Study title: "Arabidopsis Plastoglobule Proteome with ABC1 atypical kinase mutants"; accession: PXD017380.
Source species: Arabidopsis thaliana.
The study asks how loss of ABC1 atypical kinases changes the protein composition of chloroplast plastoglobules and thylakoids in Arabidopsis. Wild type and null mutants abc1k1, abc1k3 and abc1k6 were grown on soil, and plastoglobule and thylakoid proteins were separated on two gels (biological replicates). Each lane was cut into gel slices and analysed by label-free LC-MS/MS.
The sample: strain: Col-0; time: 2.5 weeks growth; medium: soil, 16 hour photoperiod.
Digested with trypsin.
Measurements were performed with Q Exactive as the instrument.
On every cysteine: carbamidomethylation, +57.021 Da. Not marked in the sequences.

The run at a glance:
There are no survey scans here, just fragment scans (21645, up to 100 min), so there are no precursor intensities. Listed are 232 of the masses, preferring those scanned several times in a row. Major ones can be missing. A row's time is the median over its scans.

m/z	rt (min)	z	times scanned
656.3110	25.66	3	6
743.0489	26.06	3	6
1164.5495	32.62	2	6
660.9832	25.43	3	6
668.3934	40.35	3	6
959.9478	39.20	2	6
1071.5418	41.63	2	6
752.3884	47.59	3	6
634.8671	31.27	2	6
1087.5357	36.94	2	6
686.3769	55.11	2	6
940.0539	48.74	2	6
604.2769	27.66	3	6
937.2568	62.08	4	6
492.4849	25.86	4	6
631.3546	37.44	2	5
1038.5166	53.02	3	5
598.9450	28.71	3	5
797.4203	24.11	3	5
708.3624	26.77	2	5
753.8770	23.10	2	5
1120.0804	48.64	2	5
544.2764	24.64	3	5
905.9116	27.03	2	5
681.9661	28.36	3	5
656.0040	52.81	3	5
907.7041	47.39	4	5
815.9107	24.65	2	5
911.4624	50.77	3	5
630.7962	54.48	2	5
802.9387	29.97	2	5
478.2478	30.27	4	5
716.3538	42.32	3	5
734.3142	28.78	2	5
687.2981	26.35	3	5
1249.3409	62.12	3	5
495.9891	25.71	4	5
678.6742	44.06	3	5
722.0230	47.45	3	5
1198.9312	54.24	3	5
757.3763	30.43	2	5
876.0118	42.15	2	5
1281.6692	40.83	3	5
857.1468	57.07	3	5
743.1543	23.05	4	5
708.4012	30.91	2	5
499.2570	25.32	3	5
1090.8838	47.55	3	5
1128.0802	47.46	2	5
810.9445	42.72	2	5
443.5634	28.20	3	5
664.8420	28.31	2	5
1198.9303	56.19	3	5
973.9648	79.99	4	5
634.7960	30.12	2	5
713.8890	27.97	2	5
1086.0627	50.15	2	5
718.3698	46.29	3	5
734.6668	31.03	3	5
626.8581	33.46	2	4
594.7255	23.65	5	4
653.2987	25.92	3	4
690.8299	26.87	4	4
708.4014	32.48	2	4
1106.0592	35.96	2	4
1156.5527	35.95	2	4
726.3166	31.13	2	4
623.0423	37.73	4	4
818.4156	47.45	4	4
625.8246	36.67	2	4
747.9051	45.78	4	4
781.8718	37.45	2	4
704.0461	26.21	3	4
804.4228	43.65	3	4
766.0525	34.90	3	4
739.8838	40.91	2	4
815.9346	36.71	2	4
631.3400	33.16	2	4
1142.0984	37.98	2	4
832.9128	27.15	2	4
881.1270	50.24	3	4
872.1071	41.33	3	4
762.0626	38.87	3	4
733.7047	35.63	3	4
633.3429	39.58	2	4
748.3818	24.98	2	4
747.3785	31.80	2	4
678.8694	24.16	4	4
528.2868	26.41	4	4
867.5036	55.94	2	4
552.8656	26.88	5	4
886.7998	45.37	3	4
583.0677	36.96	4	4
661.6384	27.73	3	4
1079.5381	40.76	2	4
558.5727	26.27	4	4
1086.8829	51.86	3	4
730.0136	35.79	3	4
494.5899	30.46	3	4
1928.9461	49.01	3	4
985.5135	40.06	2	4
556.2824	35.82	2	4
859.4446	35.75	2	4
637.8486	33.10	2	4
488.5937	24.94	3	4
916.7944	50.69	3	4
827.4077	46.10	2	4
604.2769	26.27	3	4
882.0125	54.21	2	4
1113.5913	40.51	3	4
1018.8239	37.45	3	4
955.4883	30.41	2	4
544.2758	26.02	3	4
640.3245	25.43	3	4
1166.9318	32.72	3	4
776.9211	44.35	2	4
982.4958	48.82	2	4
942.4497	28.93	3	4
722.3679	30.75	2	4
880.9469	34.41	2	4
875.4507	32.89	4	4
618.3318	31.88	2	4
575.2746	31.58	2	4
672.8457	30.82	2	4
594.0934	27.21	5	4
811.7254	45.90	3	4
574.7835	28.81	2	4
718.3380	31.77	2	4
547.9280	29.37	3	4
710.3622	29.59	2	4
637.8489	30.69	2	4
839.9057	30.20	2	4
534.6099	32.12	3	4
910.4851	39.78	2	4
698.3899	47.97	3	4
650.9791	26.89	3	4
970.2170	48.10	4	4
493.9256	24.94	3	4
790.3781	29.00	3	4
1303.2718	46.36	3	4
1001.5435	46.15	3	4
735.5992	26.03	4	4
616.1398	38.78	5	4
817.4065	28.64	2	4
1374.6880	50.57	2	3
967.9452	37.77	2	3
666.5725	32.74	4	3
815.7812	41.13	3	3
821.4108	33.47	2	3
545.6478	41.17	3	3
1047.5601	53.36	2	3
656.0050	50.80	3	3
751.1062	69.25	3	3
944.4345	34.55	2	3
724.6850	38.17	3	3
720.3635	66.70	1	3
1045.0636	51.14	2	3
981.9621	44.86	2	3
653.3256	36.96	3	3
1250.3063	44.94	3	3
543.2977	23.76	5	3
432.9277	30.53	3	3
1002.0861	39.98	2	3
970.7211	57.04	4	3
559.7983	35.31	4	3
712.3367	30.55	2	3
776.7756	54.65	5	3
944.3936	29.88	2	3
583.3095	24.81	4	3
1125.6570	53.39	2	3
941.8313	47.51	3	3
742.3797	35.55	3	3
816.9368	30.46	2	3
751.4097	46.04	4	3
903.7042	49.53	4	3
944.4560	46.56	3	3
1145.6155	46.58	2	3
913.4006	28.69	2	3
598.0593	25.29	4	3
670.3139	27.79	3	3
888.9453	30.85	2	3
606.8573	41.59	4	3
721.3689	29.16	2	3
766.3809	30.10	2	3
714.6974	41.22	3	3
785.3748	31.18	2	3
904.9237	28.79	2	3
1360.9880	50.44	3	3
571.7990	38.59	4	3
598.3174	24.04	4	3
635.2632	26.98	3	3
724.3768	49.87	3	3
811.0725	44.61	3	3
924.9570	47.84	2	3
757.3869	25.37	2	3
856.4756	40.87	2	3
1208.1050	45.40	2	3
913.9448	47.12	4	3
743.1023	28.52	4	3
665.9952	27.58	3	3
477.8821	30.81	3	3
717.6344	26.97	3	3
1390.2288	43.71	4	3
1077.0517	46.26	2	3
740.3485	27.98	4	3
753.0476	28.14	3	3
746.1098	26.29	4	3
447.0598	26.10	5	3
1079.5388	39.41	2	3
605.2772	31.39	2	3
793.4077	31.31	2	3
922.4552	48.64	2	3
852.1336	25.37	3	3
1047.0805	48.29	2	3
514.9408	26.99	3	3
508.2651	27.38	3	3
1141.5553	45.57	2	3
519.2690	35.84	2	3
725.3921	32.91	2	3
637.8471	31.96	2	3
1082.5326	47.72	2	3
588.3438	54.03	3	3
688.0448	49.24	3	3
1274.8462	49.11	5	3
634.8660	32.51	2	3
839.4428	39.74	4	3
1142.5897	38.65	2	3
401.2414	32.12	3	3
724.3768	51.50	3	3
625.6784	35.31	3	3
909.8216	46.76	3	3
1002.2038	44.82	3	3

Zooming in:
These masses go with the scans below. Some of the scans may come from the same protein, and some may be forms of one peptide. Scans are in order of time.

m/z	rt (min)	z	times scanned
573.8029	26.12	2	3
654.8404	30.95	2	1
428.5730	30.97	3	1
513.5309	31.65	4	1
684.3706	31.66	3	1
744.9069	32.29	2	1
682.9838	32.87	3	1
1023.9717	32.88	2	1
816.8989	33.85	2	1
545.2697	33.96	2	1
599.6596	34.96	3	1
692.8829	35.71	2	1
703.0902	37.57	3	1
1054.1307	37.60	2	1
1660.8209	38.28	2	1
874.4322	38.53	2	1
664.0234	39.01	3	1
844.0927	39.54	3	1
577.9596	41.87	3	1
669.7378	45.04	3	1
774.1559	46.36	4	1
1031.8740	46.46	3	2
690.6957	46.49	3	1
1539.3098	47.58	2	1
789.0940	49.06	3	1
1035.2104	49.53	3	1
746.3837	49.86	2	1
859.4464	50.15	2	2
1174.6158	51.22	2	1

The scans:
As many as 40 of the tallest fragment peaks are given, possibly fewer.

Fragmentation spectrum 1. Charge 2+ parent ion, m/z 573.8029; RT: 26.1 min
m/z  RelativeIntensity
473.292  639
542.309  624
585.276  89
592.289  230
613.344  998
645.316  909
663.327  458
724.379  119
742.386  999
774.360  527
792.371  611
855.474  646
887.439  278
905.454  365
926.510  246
Top hit: IQLEGNCGKK [highly likely]
Fragment matches:
y6 663.327
y7-H2O 774.360
y7 792.371
y8-H2O 887.439
y8 905.454

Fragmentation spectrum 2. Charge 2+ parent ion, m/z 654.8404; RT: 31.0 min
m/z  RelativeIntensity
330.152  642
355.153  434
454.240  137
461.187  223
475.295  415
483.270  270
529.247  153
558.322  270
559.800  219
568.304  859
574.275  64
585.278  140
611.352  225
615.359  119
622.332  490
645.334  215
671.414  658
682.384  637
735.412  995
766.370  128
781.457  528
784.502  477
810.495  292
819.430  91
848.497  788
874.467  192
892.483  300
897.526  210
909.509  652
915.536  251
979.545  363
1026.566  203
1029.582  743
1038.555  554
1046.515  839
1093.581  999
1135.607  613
Top hit: SQNMILM(+15.99)GGLTK [almost certain]
Fragment matches:
b4 461.187
y5 475.295
b5 574.275
y6 622.332
y7-CH4SO 671.414
y7 735.412
y8-CH4SO 784.502
y8 848.497
y9 979.545
y10 1093.581

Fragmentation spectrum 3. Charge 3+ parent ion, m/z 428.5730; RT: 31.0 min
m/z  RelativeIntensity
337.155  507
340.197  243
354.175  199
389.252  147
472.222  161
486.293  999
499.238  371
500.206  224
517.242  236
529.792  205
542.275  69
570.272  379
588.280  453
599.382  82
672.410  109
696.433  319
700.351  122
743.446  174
Top hit: QPQYAPLPIEK [almost certain]
Fragment matches:
b3-NH3 337.155
b3 354.175
y4 486.293
b4-H2O 499.238
b4-NH3 500.206
b4 517.242
y9^2 529.792
b5-H2O 570.272
b5 588.280
y5 599.382
y6 696.433

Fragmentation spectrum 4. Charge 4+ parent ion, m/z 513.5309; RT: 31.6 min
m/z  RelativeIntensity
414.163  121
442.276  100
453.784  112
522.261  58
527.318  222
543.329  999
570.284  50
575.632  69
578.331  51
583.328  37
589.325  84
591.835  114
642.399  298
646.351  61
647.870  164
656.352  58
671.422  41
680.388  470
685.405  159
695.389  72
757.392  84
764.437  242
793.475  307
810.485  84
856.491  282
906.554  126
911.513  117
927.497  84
Top hit: VKVPNSDEEFLLHPATVR [almost certain]
Fragment matches:
int PNSD 414.163
y8^2 453.784
y9^2 527.318
y5 543.329
y15^3 575.632
y10-NH3^2 583.328
y10^2 591.835
y11^2 656.352
y6 680.388
y13^2 757.392
y7 793.475
y8 906.554

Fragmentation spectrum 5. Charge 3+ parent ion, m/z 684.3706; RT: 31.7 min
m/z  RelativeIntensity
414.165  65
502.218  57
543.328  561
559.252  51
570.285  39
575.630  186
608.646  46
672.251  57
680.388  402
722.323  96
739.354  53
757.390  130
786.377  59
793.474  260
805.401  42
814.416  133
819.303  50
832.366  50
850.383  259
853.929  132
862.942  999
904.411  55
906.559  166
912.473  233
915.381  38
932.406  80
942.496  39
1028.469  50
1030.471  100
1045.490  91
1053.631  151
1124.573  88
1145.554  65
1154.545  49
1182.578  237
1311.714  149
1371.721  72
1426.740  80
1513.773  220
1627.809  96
Same neutral mass as scan 4, at another charge and at about the same time. The peaks in common include scan 4's y5, y6, y7, y8, y13^2 and y15^3.
Top hit: VKVPNSDEEFLLHPATVR [almost certain]
Fragment matches:
int PNSD 414.165
y5 543.328
y15^3 575.630
int PNSDEE 672.251
y6 680.388
y13^2 757.390
y7 793.474
y14-H2O^2 805.401
y14^2 814.416
y15-H2O^2 853.929
y15^2 862.942
y8 906.559
y16^2 912.473
y9 1053.631
b10 1145.554
y11 1311.714
b12 1371.721
y12 1426.740
y13 1513.773
y14 1627.809

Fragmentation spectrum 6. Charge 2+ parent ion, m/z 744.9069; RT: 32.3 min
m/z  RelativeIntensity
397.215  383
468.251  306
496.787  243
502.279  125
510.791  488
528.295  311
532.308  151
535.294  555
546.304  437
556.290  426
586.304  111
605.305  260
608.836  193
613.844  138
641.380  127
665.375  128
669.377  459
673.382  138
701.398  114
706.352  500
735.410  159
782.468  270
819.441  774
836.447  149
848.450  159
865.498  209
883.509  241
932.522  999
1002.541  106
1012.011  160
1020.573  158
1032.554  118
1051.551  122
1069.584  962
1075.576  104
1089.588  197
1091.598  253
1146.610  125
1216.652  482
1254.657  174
Top hit: SALFHLITHAYSK isolated at M+1 [almost certain]
Fragment matches:
y3 397.215
y4 468.251
b9^2 510.791
a5 528.295
y9^2 535.294
b10^2 546.304
b5 556.290
y5 605.305
y10^2 608.836
a6 641.380
y11^2 665.375
b6 669.377
y6 706.352
precursor-H2O^2 735.410
b7 782.468
y7 819.441
b8-H2O 865.498
b8 883.509
y8 932.522
b9-H2O 1002.541
b9 1020.573
y9-H2O 1051.551
y9 1069.584
b10 1091.598
y10 1216.652
b11 1254.657

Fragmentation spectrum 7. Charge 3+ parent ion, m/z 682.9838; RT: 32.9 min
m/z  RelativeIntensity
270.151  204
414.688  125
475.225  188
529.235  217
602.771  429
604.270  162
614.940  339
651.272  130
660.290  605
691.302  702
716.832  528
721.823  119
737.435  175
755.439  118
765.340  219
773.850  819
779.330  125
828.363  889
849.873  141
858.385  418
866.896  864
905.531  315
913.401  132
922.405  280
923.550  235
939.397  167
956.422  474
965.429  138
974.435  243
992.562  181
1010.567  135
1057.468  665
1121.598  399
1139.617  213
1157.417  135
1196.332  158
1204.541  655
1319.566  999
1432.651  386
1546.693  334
Top hit: VSQWNLDFTQHSEQGDR [almost certain]
Fragment matches:
y7^2 414.688
y4 475.225
y9^2 529.235
y10^2 602.771
y5 604.270
y11^2 660.290
y6 691.302
y12^2 716.832
y13-NH3^2 765.340
y13^2 773.850
y7 828.363
y14-NH3^2 858.385
y14^2 866.896
y15-NH3^2 922.405
y8-NH3 939.397
y8 956.422
y16-H2O^2 965.429
y16^2 974.435
y9 1057.468
y10 1204.541
y11 1319.566
y12 1432.651
y13 1546.693

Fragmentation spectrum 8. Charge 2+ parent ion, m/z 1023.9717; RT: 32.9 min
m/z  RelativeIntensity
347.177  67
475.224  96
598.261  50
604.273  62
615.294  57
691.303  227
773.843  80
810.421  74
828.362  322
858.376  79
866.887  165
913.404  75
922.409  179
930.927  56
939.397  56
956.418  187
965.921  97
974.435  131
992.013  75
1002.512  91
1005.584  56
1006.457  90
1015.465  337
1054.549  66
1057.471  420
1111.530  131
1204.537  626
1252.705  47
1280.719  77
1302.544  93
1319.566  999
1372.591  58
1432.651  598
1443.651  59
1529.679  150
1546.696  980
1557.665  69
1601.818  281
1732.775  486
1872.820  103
Same neutral mass as scan 7, in a different charge state and at about the same time. Recurring here: that scan's y9, y10, y11, y12, y13, y13^2, y14^2 and y16^2.
Top hit: VSQWNLDFTQHSEQGDR [almost certain]
Fragment matches:
y4 475.224
b5-NH3 598.261
y5 604.273
b5 615.294
y6 691.303
y13^2 773.843
y7 828.362
y14-NH3^2 858.376
y14^2 866.887
y15-NH3^2 922.409
y15^2 930.927
y8-NH3 939.397
y8 956.418
y16-NH3^2 965.921
y16^2 974.435
precursor-NH3^2 1015.465
y9 1057.471
y10 1204.537
y11-NH3 1302.544
y11 1319.566
y12 1432.651
y13-NH3 1529.679
y13 1546.696
y14 1732.775
b16 1872.820

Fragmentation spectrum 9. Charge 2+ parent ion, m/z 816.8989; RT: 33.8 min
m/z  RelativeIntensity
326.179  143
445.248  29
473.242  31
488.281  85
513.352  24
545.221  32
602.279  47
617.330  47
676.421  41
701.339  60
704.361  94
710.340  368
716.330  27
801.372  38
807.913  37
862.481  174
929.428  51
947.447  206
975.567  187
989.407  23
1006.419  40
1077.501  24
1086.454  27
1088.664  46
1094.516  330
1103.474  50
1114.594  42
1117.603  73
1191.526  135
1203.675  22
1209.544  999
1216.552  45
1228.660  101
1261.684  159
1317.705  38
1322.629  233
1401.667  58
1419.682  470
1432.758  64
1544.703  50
Top hit: VNPIDFENSEGNLGK [almost certain]
Fragment matches:
int PIDF 473.242
y5 488.281
y6 617.330
y13-H2O^2 701.339
y7 704.361
y13^2 710.340
int PIDFEN 716.330
y8-NH3 801.372
y9 947.447
y10 1094.516
y11-H2O 1191.526
y11 1209.544
y12 1322.629
y13-H2O 1401.667
y13 1419.682

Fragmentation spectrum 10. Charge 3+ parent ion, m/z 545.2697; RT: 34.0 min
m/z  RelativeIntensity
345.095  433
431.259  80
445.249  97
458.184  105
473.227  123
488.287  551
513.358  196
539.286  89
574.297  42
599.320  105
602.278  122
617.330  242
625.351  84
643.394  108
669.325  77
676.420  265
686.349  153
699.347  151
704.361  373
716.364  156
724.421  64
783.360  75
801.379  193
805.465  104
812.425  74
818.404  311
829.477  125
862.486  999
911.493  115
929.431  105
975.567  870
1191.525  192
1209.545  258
Top hit: VNPIDFENSEGNLGK isolated at M+1 [almost certain]
Fragment matches:
y4 431.259
y5 488.287
b5 539.286
y6-H2O 599.320
y6 617.330
b6-NH3 669.325
b6 686.349
y7 704.361
y8-NH3 801.379
y8 818.404
b8 929.431
y11-H2O 1191.525
y11 1209.545

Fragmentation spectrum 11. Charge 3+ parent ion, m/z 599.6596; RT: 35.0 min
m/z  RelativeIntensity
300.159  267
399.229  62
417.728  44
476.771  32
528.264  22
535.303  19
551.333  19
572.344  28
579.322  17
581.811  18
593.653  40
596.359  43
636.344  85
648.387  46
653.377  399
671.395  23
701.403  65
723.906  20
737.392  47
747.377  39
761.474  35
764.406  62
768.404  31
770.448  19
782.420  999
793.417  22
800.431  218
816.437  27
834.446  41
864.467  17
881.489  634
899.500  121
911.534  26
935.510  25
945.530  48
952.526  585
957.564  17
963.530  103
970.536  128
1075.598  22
Top hit: GLINHLISDPTGATM(+15.99)IK [highly likely]
Fragment matches:
y8^2 417.728
b5 535.303
y6-CH4SO 572.344
y5 579.322
precursor-H2O^3 593.653
y6 636.344
b6 648.387
y7 737.392
b7 761.474
y8-CH4SO 770.448
y8-H2O 816.437
y8 834.446
b9-H2O 945.530
b9 963.530

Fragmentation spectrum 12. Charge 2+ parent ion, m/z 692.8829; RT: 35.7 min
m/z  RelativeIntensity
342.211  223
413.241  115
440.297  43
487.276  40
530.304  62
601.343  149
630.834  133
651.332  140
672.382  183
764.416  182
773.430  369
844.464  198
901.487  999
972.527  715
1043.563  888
Top hit: DLIAAGATAANQLR [almost certain]
Fragment matches:
b4 413.241
y4 530.304
y5 601.343
y6 672.382
y7 773.430
y8 844.464
y9 901.487
y10 972.527
y11 1043.563

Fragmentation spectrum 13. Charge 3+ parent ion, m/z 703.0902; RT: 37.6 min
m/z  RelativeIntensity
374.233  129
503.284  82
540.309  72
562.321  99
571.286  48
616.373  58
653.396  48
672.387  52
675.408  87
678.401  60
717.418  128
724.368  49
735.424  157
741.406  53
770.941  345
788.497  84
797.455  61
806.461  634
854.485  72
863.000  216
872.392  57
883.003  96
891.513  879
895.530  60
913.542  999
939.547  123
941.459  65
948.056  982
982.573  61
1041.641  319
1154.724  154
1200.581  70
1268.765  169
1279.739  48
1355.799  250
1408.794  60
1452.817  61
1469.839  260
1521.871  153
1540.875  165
Top hit: VILGLAANSNLKPVTLELGGK [almost certain]
Fragment matches:
y5 503.284
int PVTLE 540.309
y6 616.373
y13^2 678.401
y7 717.418
y14^2 735.424
y15^2 770.941
y16-H2O^2 797.455
y16^2 806.461
y17-NH3^2 854.485
y17^2 863.000
y18-NH3^2 883.003
y18^2 891.513
y9-H2O 895.530
y9 913.542
y19-NH3^2 939.547
y19^2 948.056
y10 1041.641
y11 1154.724
y12 1268.765
y13 1355.799
y14-NH3 1452.817
y14 1469.839
y15 1540.875

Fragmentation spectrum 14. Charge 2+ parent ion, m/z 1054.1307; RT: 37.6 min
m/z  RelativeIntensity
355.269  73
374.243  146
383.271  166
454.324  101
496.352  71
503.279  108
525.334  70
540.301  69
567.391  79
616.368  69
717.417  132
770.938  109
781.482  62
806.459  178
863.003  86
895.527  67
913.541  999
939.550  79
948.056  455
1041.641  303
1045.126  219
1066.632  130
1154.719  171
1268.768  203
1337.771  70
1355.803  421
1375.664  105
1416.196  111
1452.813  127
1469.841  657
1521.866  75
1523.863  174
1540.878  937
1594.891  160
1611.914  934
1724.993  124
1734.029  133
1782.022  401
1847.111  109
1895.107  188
Same neutral mass as scan 13, in a different charge state and at about the same time. Recurring here: that scan's y12, y13, y14, y15, y15^2, y16^2, y17^2 and y19^2.
Top hit: VILGLAANSNLKPVTLELGGK [almost certain]
Fragment matches:
y4 374.243
b4 383.271
b5 496.352
y5 503.279
b6 567.391
y6 616.368
y7 717.417
y15^2 770.938
y16^2 806.459
y17^2 863.003
y9-H2O 895.527
y9 913.541
y19-NH3^2 939.550
y19^2 948.056
y10 1041.641
precursor-H2O^2 1045.126
b11 1066.632
y11 1154.719
y12 1268.768
y13 1355.803
y14-NH3 1452.813
y14 1469.841
y15-NH3 1523.863
y15 1540.878
y16-NH3 1594.891
y16 1611.914
y17 1724.993
b17 1734.029
y18 1782.022
b18 1847.111
y19 1895.107

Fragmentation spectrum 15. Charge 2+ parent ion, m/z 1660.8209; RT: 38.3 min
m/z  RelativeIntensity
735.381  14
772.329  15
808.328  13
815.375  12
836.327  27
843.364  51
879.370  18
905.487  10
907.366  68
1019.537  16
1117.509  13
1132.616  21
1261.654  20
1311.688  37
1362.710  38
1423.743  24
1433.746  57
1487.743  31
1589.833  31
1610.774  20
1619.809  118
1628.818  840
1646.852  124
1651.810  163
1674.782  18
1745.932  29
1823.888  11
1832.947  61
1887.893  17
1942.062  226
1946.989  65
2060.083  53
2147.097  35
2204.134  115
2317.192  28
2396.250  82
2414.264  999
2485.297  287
Top hit: SAEYM(+15.99)THAPLGSLNSVGGVATEINAVNYVSPR [almost certain]
Fragment matches:
y6 735.381
b7-CH4SO 772.329
a7 808.328
b7 836.327
b8-CH4SO 843.364
a8 879.370
y8 905.487
b8 907.366
y9 1019.537
b10 1117.509
y10 1132.616
y11 1261.654
y26^2 1311.688
y12 1362.710
y13 1433.746
y15 1589.833
b16-CH4SO 1610.774
precursor-CH4SO^2 1628.818
y16 1646.852
precursor-H2O^2 1651.810
b16 1674.782
y17 1745.932
b19-CH4SO 1823.888
y18 1832.947
b19 1887.893
y19 1946.989
y20 2060.083
y21 2147.097
y22 2204.134
y23 2317.192
y24-H2O 2396.250
y24 2414.264
y25 2485.297

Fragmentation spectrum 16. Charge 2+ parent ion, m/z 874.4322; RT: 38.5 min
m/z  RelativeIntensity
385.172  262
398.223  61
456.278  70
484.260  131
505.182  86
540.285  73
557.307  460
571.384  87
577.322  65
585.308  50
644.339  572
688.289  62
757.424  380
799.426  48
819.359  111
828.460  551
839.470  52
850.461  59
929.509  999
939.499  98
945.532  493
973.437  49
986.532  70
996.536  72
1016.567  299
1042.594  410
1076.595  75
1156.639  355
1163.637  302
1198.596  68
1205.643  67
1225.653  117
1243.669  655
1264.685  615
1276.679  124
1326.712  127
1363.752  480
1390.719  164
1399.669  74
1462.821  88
Top hit: DLEM(+15.99)SNLTALSPLDGR [almost certain]
Fragment matches:
y5-NH3 540.285
y5 557.307
y6 644.339
y7 757.424
b7 819.359
y8 828.460
y9 929.509
b9-H2O 973.437
y10 1042.594
y11 1156.639
y12-H2O 1225.653
y12 1243.669
y13-CH4SO 1326.712

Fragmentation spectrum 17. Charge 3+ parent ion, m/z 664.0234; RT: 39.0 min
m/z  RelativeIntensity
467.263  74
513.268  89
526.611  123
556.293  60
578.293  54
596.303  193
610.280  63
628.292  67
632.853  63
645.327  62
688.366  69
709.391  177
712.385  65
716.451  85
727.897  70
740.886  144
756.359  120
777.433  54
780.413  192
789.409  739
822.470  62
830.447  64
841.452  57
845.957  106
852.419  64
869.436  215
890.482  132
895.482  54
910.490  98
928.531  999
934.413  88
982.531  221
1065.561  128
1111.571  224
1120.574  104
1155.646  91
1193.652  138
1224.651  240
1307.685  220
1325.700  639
Top hit: GLELPSEAKDQLLELTPH [almost certain]
Fragment matches:
y4 467.263
int PSEAK 513.268
y5-H2O 578.293
y5 596.303
int PSEAKD 628.292
y11^2 632.853
y12-H2O^2 688.366
y6 709.391
y13^2 740.886
y14-H2O^2 780.413
y14^2 789.409
y7 822.470
y15^2 845.957
y16^2 910.490
y9 1065.561
y10 1193.652

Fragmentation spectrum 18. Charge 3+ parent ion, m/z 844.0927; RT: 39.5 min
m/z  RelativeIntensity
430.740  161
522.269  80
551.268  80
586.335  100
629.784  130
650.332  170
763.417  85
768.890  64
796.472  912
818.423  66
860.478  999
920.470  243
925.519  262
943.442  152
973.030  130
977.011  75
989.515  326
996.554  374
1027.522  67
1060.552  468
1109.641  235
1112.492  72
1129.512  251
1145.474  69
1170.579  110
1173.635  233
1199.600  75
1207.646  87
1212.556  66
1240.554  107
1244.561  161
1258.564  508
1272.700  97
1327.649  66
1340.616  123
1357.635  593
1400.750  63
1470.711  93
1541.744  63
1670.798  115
Top hit: LKEDLDDNWEVLAEPIQTVM(+15.99)R [almost certain]
Fragment matches:
y7^2 430.740
y4 522.269
y5-CH4SO 586.335
b10^2 629.784
y5 650.332
y6 763.417
y7-CH4SO 796.472
y7 860.478
y8-CH4SO 925.519
b8 943.442
y8 989.515
y9-CH4SO 996.554
y9 1060.552
y10-CH4SO 1109.641
b9-NH3 1112.492
b9 1129.512
y10 1173.635
b10-H2O 1240.554
b10 1258.564
y11 1272.700
b11-NH3 1340.616
b11 1357.635
b12 1470.711
b13 1541.744
b14 1670.798

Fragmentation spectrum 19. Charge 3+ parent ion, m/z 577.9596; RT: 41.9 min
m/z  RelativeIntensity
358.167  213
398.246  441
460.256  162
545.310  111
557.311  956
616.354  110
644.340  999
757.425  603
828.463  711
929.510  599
Relative to scan 16, this peptide measures about 15.99 Da lighter. The peaks in common include that scan's y5, y6, y7, y8 and y9.
Top hit: DLEMSNLTALSPLDGR [highly likely]
Fragment matches:
b3 358.167
y4 460.256
y5 557.311
y6 644.340
y7 757.425
y8 828.463
y9 929.510

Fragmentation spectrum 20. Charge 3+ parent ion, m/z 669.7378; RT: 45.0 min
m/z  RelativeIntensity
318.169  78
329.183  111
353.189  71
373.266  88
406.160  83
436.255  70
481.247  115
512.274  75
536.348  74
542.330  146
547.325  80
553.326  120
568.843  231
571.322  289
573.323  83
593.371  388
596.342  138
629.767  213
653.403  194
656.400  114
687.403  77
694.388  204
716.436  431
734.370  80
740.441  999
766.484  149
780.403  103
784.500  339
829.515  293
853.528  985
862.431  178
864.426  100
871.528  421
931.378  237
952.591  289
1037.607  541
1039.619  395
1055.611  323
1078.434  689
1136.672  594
Top hit: KITNLTLSPSVIFGYLLK [highly likely]
Fragment matches:
int ITN 329.183
int IFGY 481.247
y4 536.348
y10^2 568.843
y5 593.371
b6-H2O 653.403
y6 740.441
b7-H2O 766.484
b7 784.500
y7 853.528
b8 871.528
y8 952.591
b10-H2O 1037.607
y9 1039.619
b10 1055.611
y10 1136.672

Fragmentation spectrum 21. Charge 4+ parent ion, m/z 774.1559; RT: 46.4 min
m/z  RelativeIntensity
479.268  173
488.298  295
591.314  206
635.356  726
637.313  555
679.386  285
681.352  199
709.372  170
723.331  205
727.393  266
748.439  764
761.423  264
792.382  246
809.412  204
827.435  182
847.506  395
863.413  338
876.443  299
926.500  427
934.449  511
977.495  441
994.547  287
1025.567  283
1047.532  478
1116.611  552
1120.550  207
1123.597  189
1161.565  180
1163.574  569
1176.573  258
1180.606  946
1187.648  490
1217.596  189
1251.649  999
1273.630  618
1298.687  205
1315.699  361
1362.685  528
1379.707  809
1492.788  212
Top hit: VVSVGDGIAQVYGLNEIQAGEM(+15.99)VLFANGVK [highly likely]
Fragment matches:
y6 635.356
y13-H2O^2 681.352
b8 727.393
y7 748.439
y8 847.506
b10 926.500
y9 994.547
b11 1025.567
y11-CH4SO 1116.611
y10 1123.597
y11-NH3 1163.574
y11 1180.606
y12-CH4SO 1187.648
y12 1251.649
y13-CH4SO 1315.699
y13-NH3 1362.685
y13 1379.707
y14 1492.788
Probable second peptide in the scan: WSPELAAACEVWK (2+, m/z 773.88): y7 863.413, y8 934.449, y9 1047.532, y10 1176.573, y11 1273.630

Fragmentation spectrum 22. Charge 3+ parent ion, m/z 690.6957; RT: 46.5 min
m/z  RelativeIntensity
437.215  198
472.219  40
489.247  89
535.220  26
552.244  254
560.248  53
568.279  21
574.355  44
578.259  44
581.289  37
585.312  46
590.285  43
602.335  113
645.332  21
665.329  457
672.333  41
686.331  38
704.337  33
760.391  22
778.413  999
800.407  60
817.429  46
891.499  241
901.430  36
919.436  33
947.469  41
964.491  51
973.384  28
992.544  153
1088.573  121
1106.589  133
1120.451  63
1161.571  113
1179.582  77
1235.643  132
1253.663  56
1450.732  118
Top hit: LFNNISQFNTILIDFDR [almost certain]
Fragment matches:
y3 437.215
b4-NH3 472.219
b4 489.247
y4-NH3 535.220
y4 552.244
b5-NH3 585.312
b5 602.335
y5 665.329
b6-NH3 672.333
y6 778.413
b7-NH3 800.407
b7 817.429
y7 891.499
b8-NH3 947.469
b8 964.491
y8 992.544
y9-H2O 1088.573
y9 1106.589
b10-H2O 1161.571
b10 1179.582
y10-H2O 1235.643
y10 1253.663
y12-H2O 1450.732

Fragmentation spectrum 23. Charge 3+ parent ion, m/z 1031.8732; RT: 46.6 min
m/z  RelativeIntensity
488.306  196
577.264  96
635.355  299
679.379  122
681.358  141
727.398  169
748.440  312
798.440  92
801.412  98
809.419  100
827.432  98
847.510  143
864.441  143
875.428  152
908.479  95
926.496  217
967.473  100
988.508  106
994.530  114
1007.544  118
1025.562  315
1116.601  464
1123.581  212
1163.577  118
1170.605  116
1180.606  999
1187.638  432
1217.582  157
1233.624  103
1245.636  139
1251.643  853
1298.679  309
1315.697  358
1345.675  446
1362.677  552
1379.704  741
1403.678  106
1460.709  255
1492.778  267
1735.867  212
The same neutral mass as scan 21, in a different charge state and at about the same time. Shared peaks include scan 21's y7, y8, y9, y10, y11, y12, y13 and y14.
Top hit: VVSVGDGIAQVYGLNEIQAGEM(+15.99)VLFANGVK [almost certain]
Fragment matches:
y6 635.355
y13-H2O^2 681.358
b8 727.398
y7 748.440
b9 798.440
y8 847.510
b10-H2O 908.479
b10 926.496
y9 994.530
b11-H2O 1007.544
b11 1025.562
y11-CH4SO 1116.601
y10 1123.581
y11-NH3 1163.577
b12-H2O 1170.605
y11 1180.606
y12-CH4SO 1187.638
y12-H2O 1233.624
b13 1245.636
y12 1251.643
y13-CH4SO 1315.697
y13-NH3 1362.677
y13 1379.704
y14 1492.778
y16 1735.867

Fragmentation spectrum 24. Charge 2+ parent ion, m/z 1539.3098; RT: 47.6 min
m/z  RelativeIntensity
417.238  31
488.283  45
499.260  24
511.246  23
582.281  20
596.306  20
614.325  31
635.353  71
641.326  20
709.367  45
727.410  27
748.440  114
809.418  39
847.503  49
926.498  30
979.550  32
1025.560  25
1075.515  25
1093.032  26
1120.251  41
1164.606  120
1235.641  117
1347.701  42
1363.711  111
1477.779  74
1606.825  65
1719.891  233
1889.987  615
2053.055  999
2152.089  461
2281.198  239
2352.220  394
Relative to scan 21, this peptide measures about 15.99 Da lighter. Shared peaks include scan 21's b8, b10, b11, y6, y7 and y8. Shifted by that mass: that scan's y11 to 1164.606, y12 to 1235.641, y13 to 1363.711.
Top hit: VVSVGDGIAQVYGLNEIQAGEMVLFANGVK [highly likely]
Fragment matches:
y4 417.238
y5 488.283
b7-H2O 596.306
b7 614.325
y6 635.353
b8 727.410
y7 748.440
y8 847.503
b10 926.498
b11 1025.560
y11 1164.606
y12 1235.641
y13 1363.711
y16 1719.891
y18 1889.987
y19 2053.055
y20 2152.089

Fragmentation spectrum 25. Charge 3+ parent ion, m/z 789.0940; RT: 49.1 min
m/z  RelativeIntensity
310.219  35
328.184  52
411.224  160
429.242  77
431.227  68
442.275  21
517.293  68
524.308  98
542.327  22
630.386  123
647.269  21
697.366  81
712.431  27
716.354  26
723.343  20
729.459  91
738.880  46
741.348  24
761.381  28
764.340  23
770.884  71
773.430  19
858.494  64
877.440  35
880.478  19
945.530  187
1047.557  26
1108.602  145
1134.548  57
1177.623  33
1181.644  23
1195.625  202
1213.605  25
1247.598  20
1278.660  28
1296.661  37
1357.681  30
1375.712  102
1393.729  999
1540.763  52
Top hit: DVLTILGLM(+15.99)PTSYSEVLEQLK [about even] or DVLTIIGLM(+15.99)PTSYSEVLEQLK [about even]
Fragment matches (top candidate):
b3 328.184
b4-H2O 411.224
b4 429.242
y4 517.293
b5-H2O 524.308
b5 542.327
y5 630.386
y12^2 697.366
b7 712.431
y6 729.459
y13^2 770.884
y7 858.494
y8 945.530
y9 1108.602
y10-H2O 1177.623
y10 1195.625
y11-H2O 1278.660
y11 1296.661
y12-H2O 1375.712
y12 1393.729
y13 1540.763

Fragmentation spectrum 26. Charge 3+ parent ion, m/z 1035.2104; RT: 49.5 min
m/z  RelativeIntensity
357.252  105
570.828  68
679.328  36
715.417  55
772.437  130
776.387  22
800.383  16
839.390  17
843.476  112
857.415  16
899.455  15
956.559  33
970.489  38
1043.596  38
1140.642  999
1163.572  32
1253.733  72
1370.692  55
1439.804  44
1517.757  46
Top hit: ALSNVADEGLLTEGFFWIPSLAGPTTVAAR [highly likely]
Fragment matches:
y12^2 570.828
y7 715.417
y8 772.437
b8 800.383
b9-H2O 839.390
y9 843.476
b9 857.415
y10 956.559
b10 970.489
y11 1043.596
y12 1140.642
y13 1253.733
b14 1370.692
y14 1439.804
b15 1517.757

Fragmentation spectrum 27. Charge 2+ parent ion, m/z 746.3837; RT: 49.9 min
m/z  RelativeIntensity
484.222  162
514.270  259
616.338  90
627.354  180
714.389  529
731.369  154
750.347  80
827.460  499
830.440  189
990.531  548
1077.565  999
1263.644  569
Top hit: DIWSYISLGYFK [almost certain]
Fragment matches:
b4-H2O 484.222
y4 514.270
y5 627.354
y6 714.389
y7 827.460
y8 990.531
y9 1077.565
y10 1263.644

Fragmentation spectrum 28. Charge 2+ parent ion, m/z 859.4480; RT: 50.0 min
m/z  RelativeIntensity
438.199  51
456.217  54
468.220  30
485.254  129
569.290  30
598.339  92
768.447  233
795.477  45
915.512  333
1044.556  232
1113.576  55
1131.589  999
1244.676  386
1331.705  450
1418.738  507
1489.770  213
Top hit: DLASSLSEFGLIYFR [almost certain]
Fragment matches:
b5-H2O 456.217
y3-NH3 468.220
y3 485.254
b6-H2O 569.290
y4 598.339
y6 768.447
y7 915.512
y8 1044.556
y9-H2O 1113.576
y9 1131.589
y10 1244.676
y11 1331.705
y12 1418.738
y13 1489.770

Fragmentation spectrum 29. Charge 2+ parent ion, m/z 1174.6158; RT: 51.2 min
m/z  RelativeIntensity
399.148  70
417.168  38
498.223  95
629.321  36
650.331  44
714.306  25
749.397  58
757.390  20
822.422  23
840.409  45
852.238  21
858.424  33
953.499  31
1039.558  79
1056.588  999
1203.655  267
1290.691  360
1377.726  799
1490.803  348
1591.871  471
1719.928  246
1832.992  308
Top hit: DVDSVLQTLSSFPPIVFAGEAR [almost certain]
Fragment matches:
b4-H2O 399.148
b4 417.168
b5-H2O 498.223
b6 629.321
y6 650.331
y7 749.397
b8-H2O 840.409
b8 858.424
b9-H2O 953.499
y10-NH3 1039.558
y10 1056.588
y11 1203.655
y12 1290.691
y13 1377.726
y14 1490.803
y15 1591.871
y16 1719.928
y17 1832.992

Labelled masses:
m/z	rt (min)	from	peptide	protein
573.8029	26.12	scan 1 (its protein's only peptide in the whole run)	IQLEGNCGKK	DGP3 (rests on one peptide)
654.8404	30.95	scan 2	SQNMILM(+15.99)GGLTK	ndhF
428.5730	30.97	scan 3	QPQYAPLPIEK	ATPA
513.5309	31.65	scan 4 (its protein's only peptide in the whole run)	VKVPNSDEEFLLHPATVR	HCF101 (rests on one peptide)
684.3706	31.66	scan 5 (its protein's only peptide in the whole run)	VKVPNSDEEFLLHPATVR	HCF101 (rests on one peptide)
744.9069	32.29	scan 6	SALFHLITHAYSK isolated at M+1	ndhF
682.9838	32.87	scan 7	VSQWNLDFTQHSEQGDR	DHS2
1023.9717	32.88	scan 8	VSQWNLDFTQHSEQGDR	DHS2
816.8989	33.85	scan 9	VNPIDFENSEGNLGK	Adenylosuccinate lyase (Q8RY94)
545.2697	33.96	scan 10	VNPIDFENSEGNLGK isolated at M+1	Adenylosuccinate lyase (Q8RY94)
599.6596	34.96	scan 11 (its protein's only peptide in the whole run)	GLINHLISDPTGATM(+15.99)IK	LUT2 (rests on one peptide)
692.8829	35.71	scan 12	DLIAAGATAANQLR	SQD2
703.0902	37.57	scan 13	VILGLAANSNLKPVTLELGGK	ALDH2B4
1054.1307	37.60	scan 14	VILGLAANSNLKPVTLELGGK	ALDH2B4
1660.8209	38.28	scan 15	SAEYM(+15.99)THAPLGSLNSVGGVATEINAVNYVSPR	psbC
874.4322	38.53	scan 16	DLEM(+15.99)SNLTALSPLDGR	Adenylosuccinate lyase (Q8RY94)
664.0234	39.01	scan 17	GLELPSEAKDQLLELTPH	Adenylosuccinate lyase (Q8RY94)
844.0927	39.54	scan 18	LKEDLDDNWEVLAEPIQTVM(+15.99)R	Adenylosuccinate lyase (Q8RY94)
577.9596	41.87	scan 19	DLEMSNLTALSPLDGR	Adenylosuccinate lyase (Q8RY94)
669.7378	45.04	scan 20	KITNLTLSPSVIFGYLLK	psbC
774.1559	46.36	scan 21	VVSVGDGIAQVYGLNEIQAGEM(+15.99)VLFANGVK	ATPA
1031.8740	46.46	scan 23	VVSVGDGIAQVYGLNEIQAGEM(+15.99)VLFANGVK	ATPA
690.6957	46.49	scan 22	LFNNISQFNTILIDFDR	Adenylosuccinate lyase (Q8RY94)
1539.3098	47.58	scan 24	VVSVGDGIAQVYGLNEIQAGEMVLFANGVK	ATPA
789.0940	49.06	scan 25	DVLTILGLM(+15.99)PTSYSEVLEQLK (I or L uncertain)	SYCO
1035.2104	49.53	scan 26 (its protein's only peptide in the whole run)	ALSNVADEGLLTEGFFWIPSLAGPTTVAAR	ALB4 (rests on one peptide)
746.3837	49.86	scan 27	DIWSYISLGYFK	Adenylosuccinate lyase (Q8RY94)
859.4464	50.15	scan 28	DLASSLSEFGLIYFR	Adenylosuccinate lyase (Q8RY94)
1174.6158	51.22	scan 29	DVDSVLQTLSSFPPIVFAGEAR	DHS2

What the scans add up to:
- Scans 2 and 6: 2 peptides of NAD(P)H-quinone oxidoreductase subunit 5, chloroplastic (ndhF, P56752). These scans cover residues 341-353 and 378-389 of its 746 residues.
- Scans 3, 21, 23 and 24: 2 peptides of ATP synthase subunit alpha, mitochondrial (ATPA, P92549). These scans cover residues 33-62 and 433-443 of its 507 residues.
- Scans 7, 8 and 29: 2 peptides of Phospho-2-dehydro-3-deoxyheptonate aldolase 2, chloroplastic (DHS2, Q00218). These scans cover residues 73-94 and 229-245 of its 507 residues.
- Scans 9, 10, 16, 17, 18, 19, 22, 27 and 28: 7 peptides of Adenylosuccinate lyase (At4g18440, Q8RY94). These scans cover residues 73-88, 95-109, 330-358, 375-389, 447-467 and 498-515 of its 536 residues.
- Scans 15 and 20: 2 peptides of Photosystem II CP43 reaction center protein (psbC, P56778). These scans cover residues 198-215 and 392-423 of its 473 residues.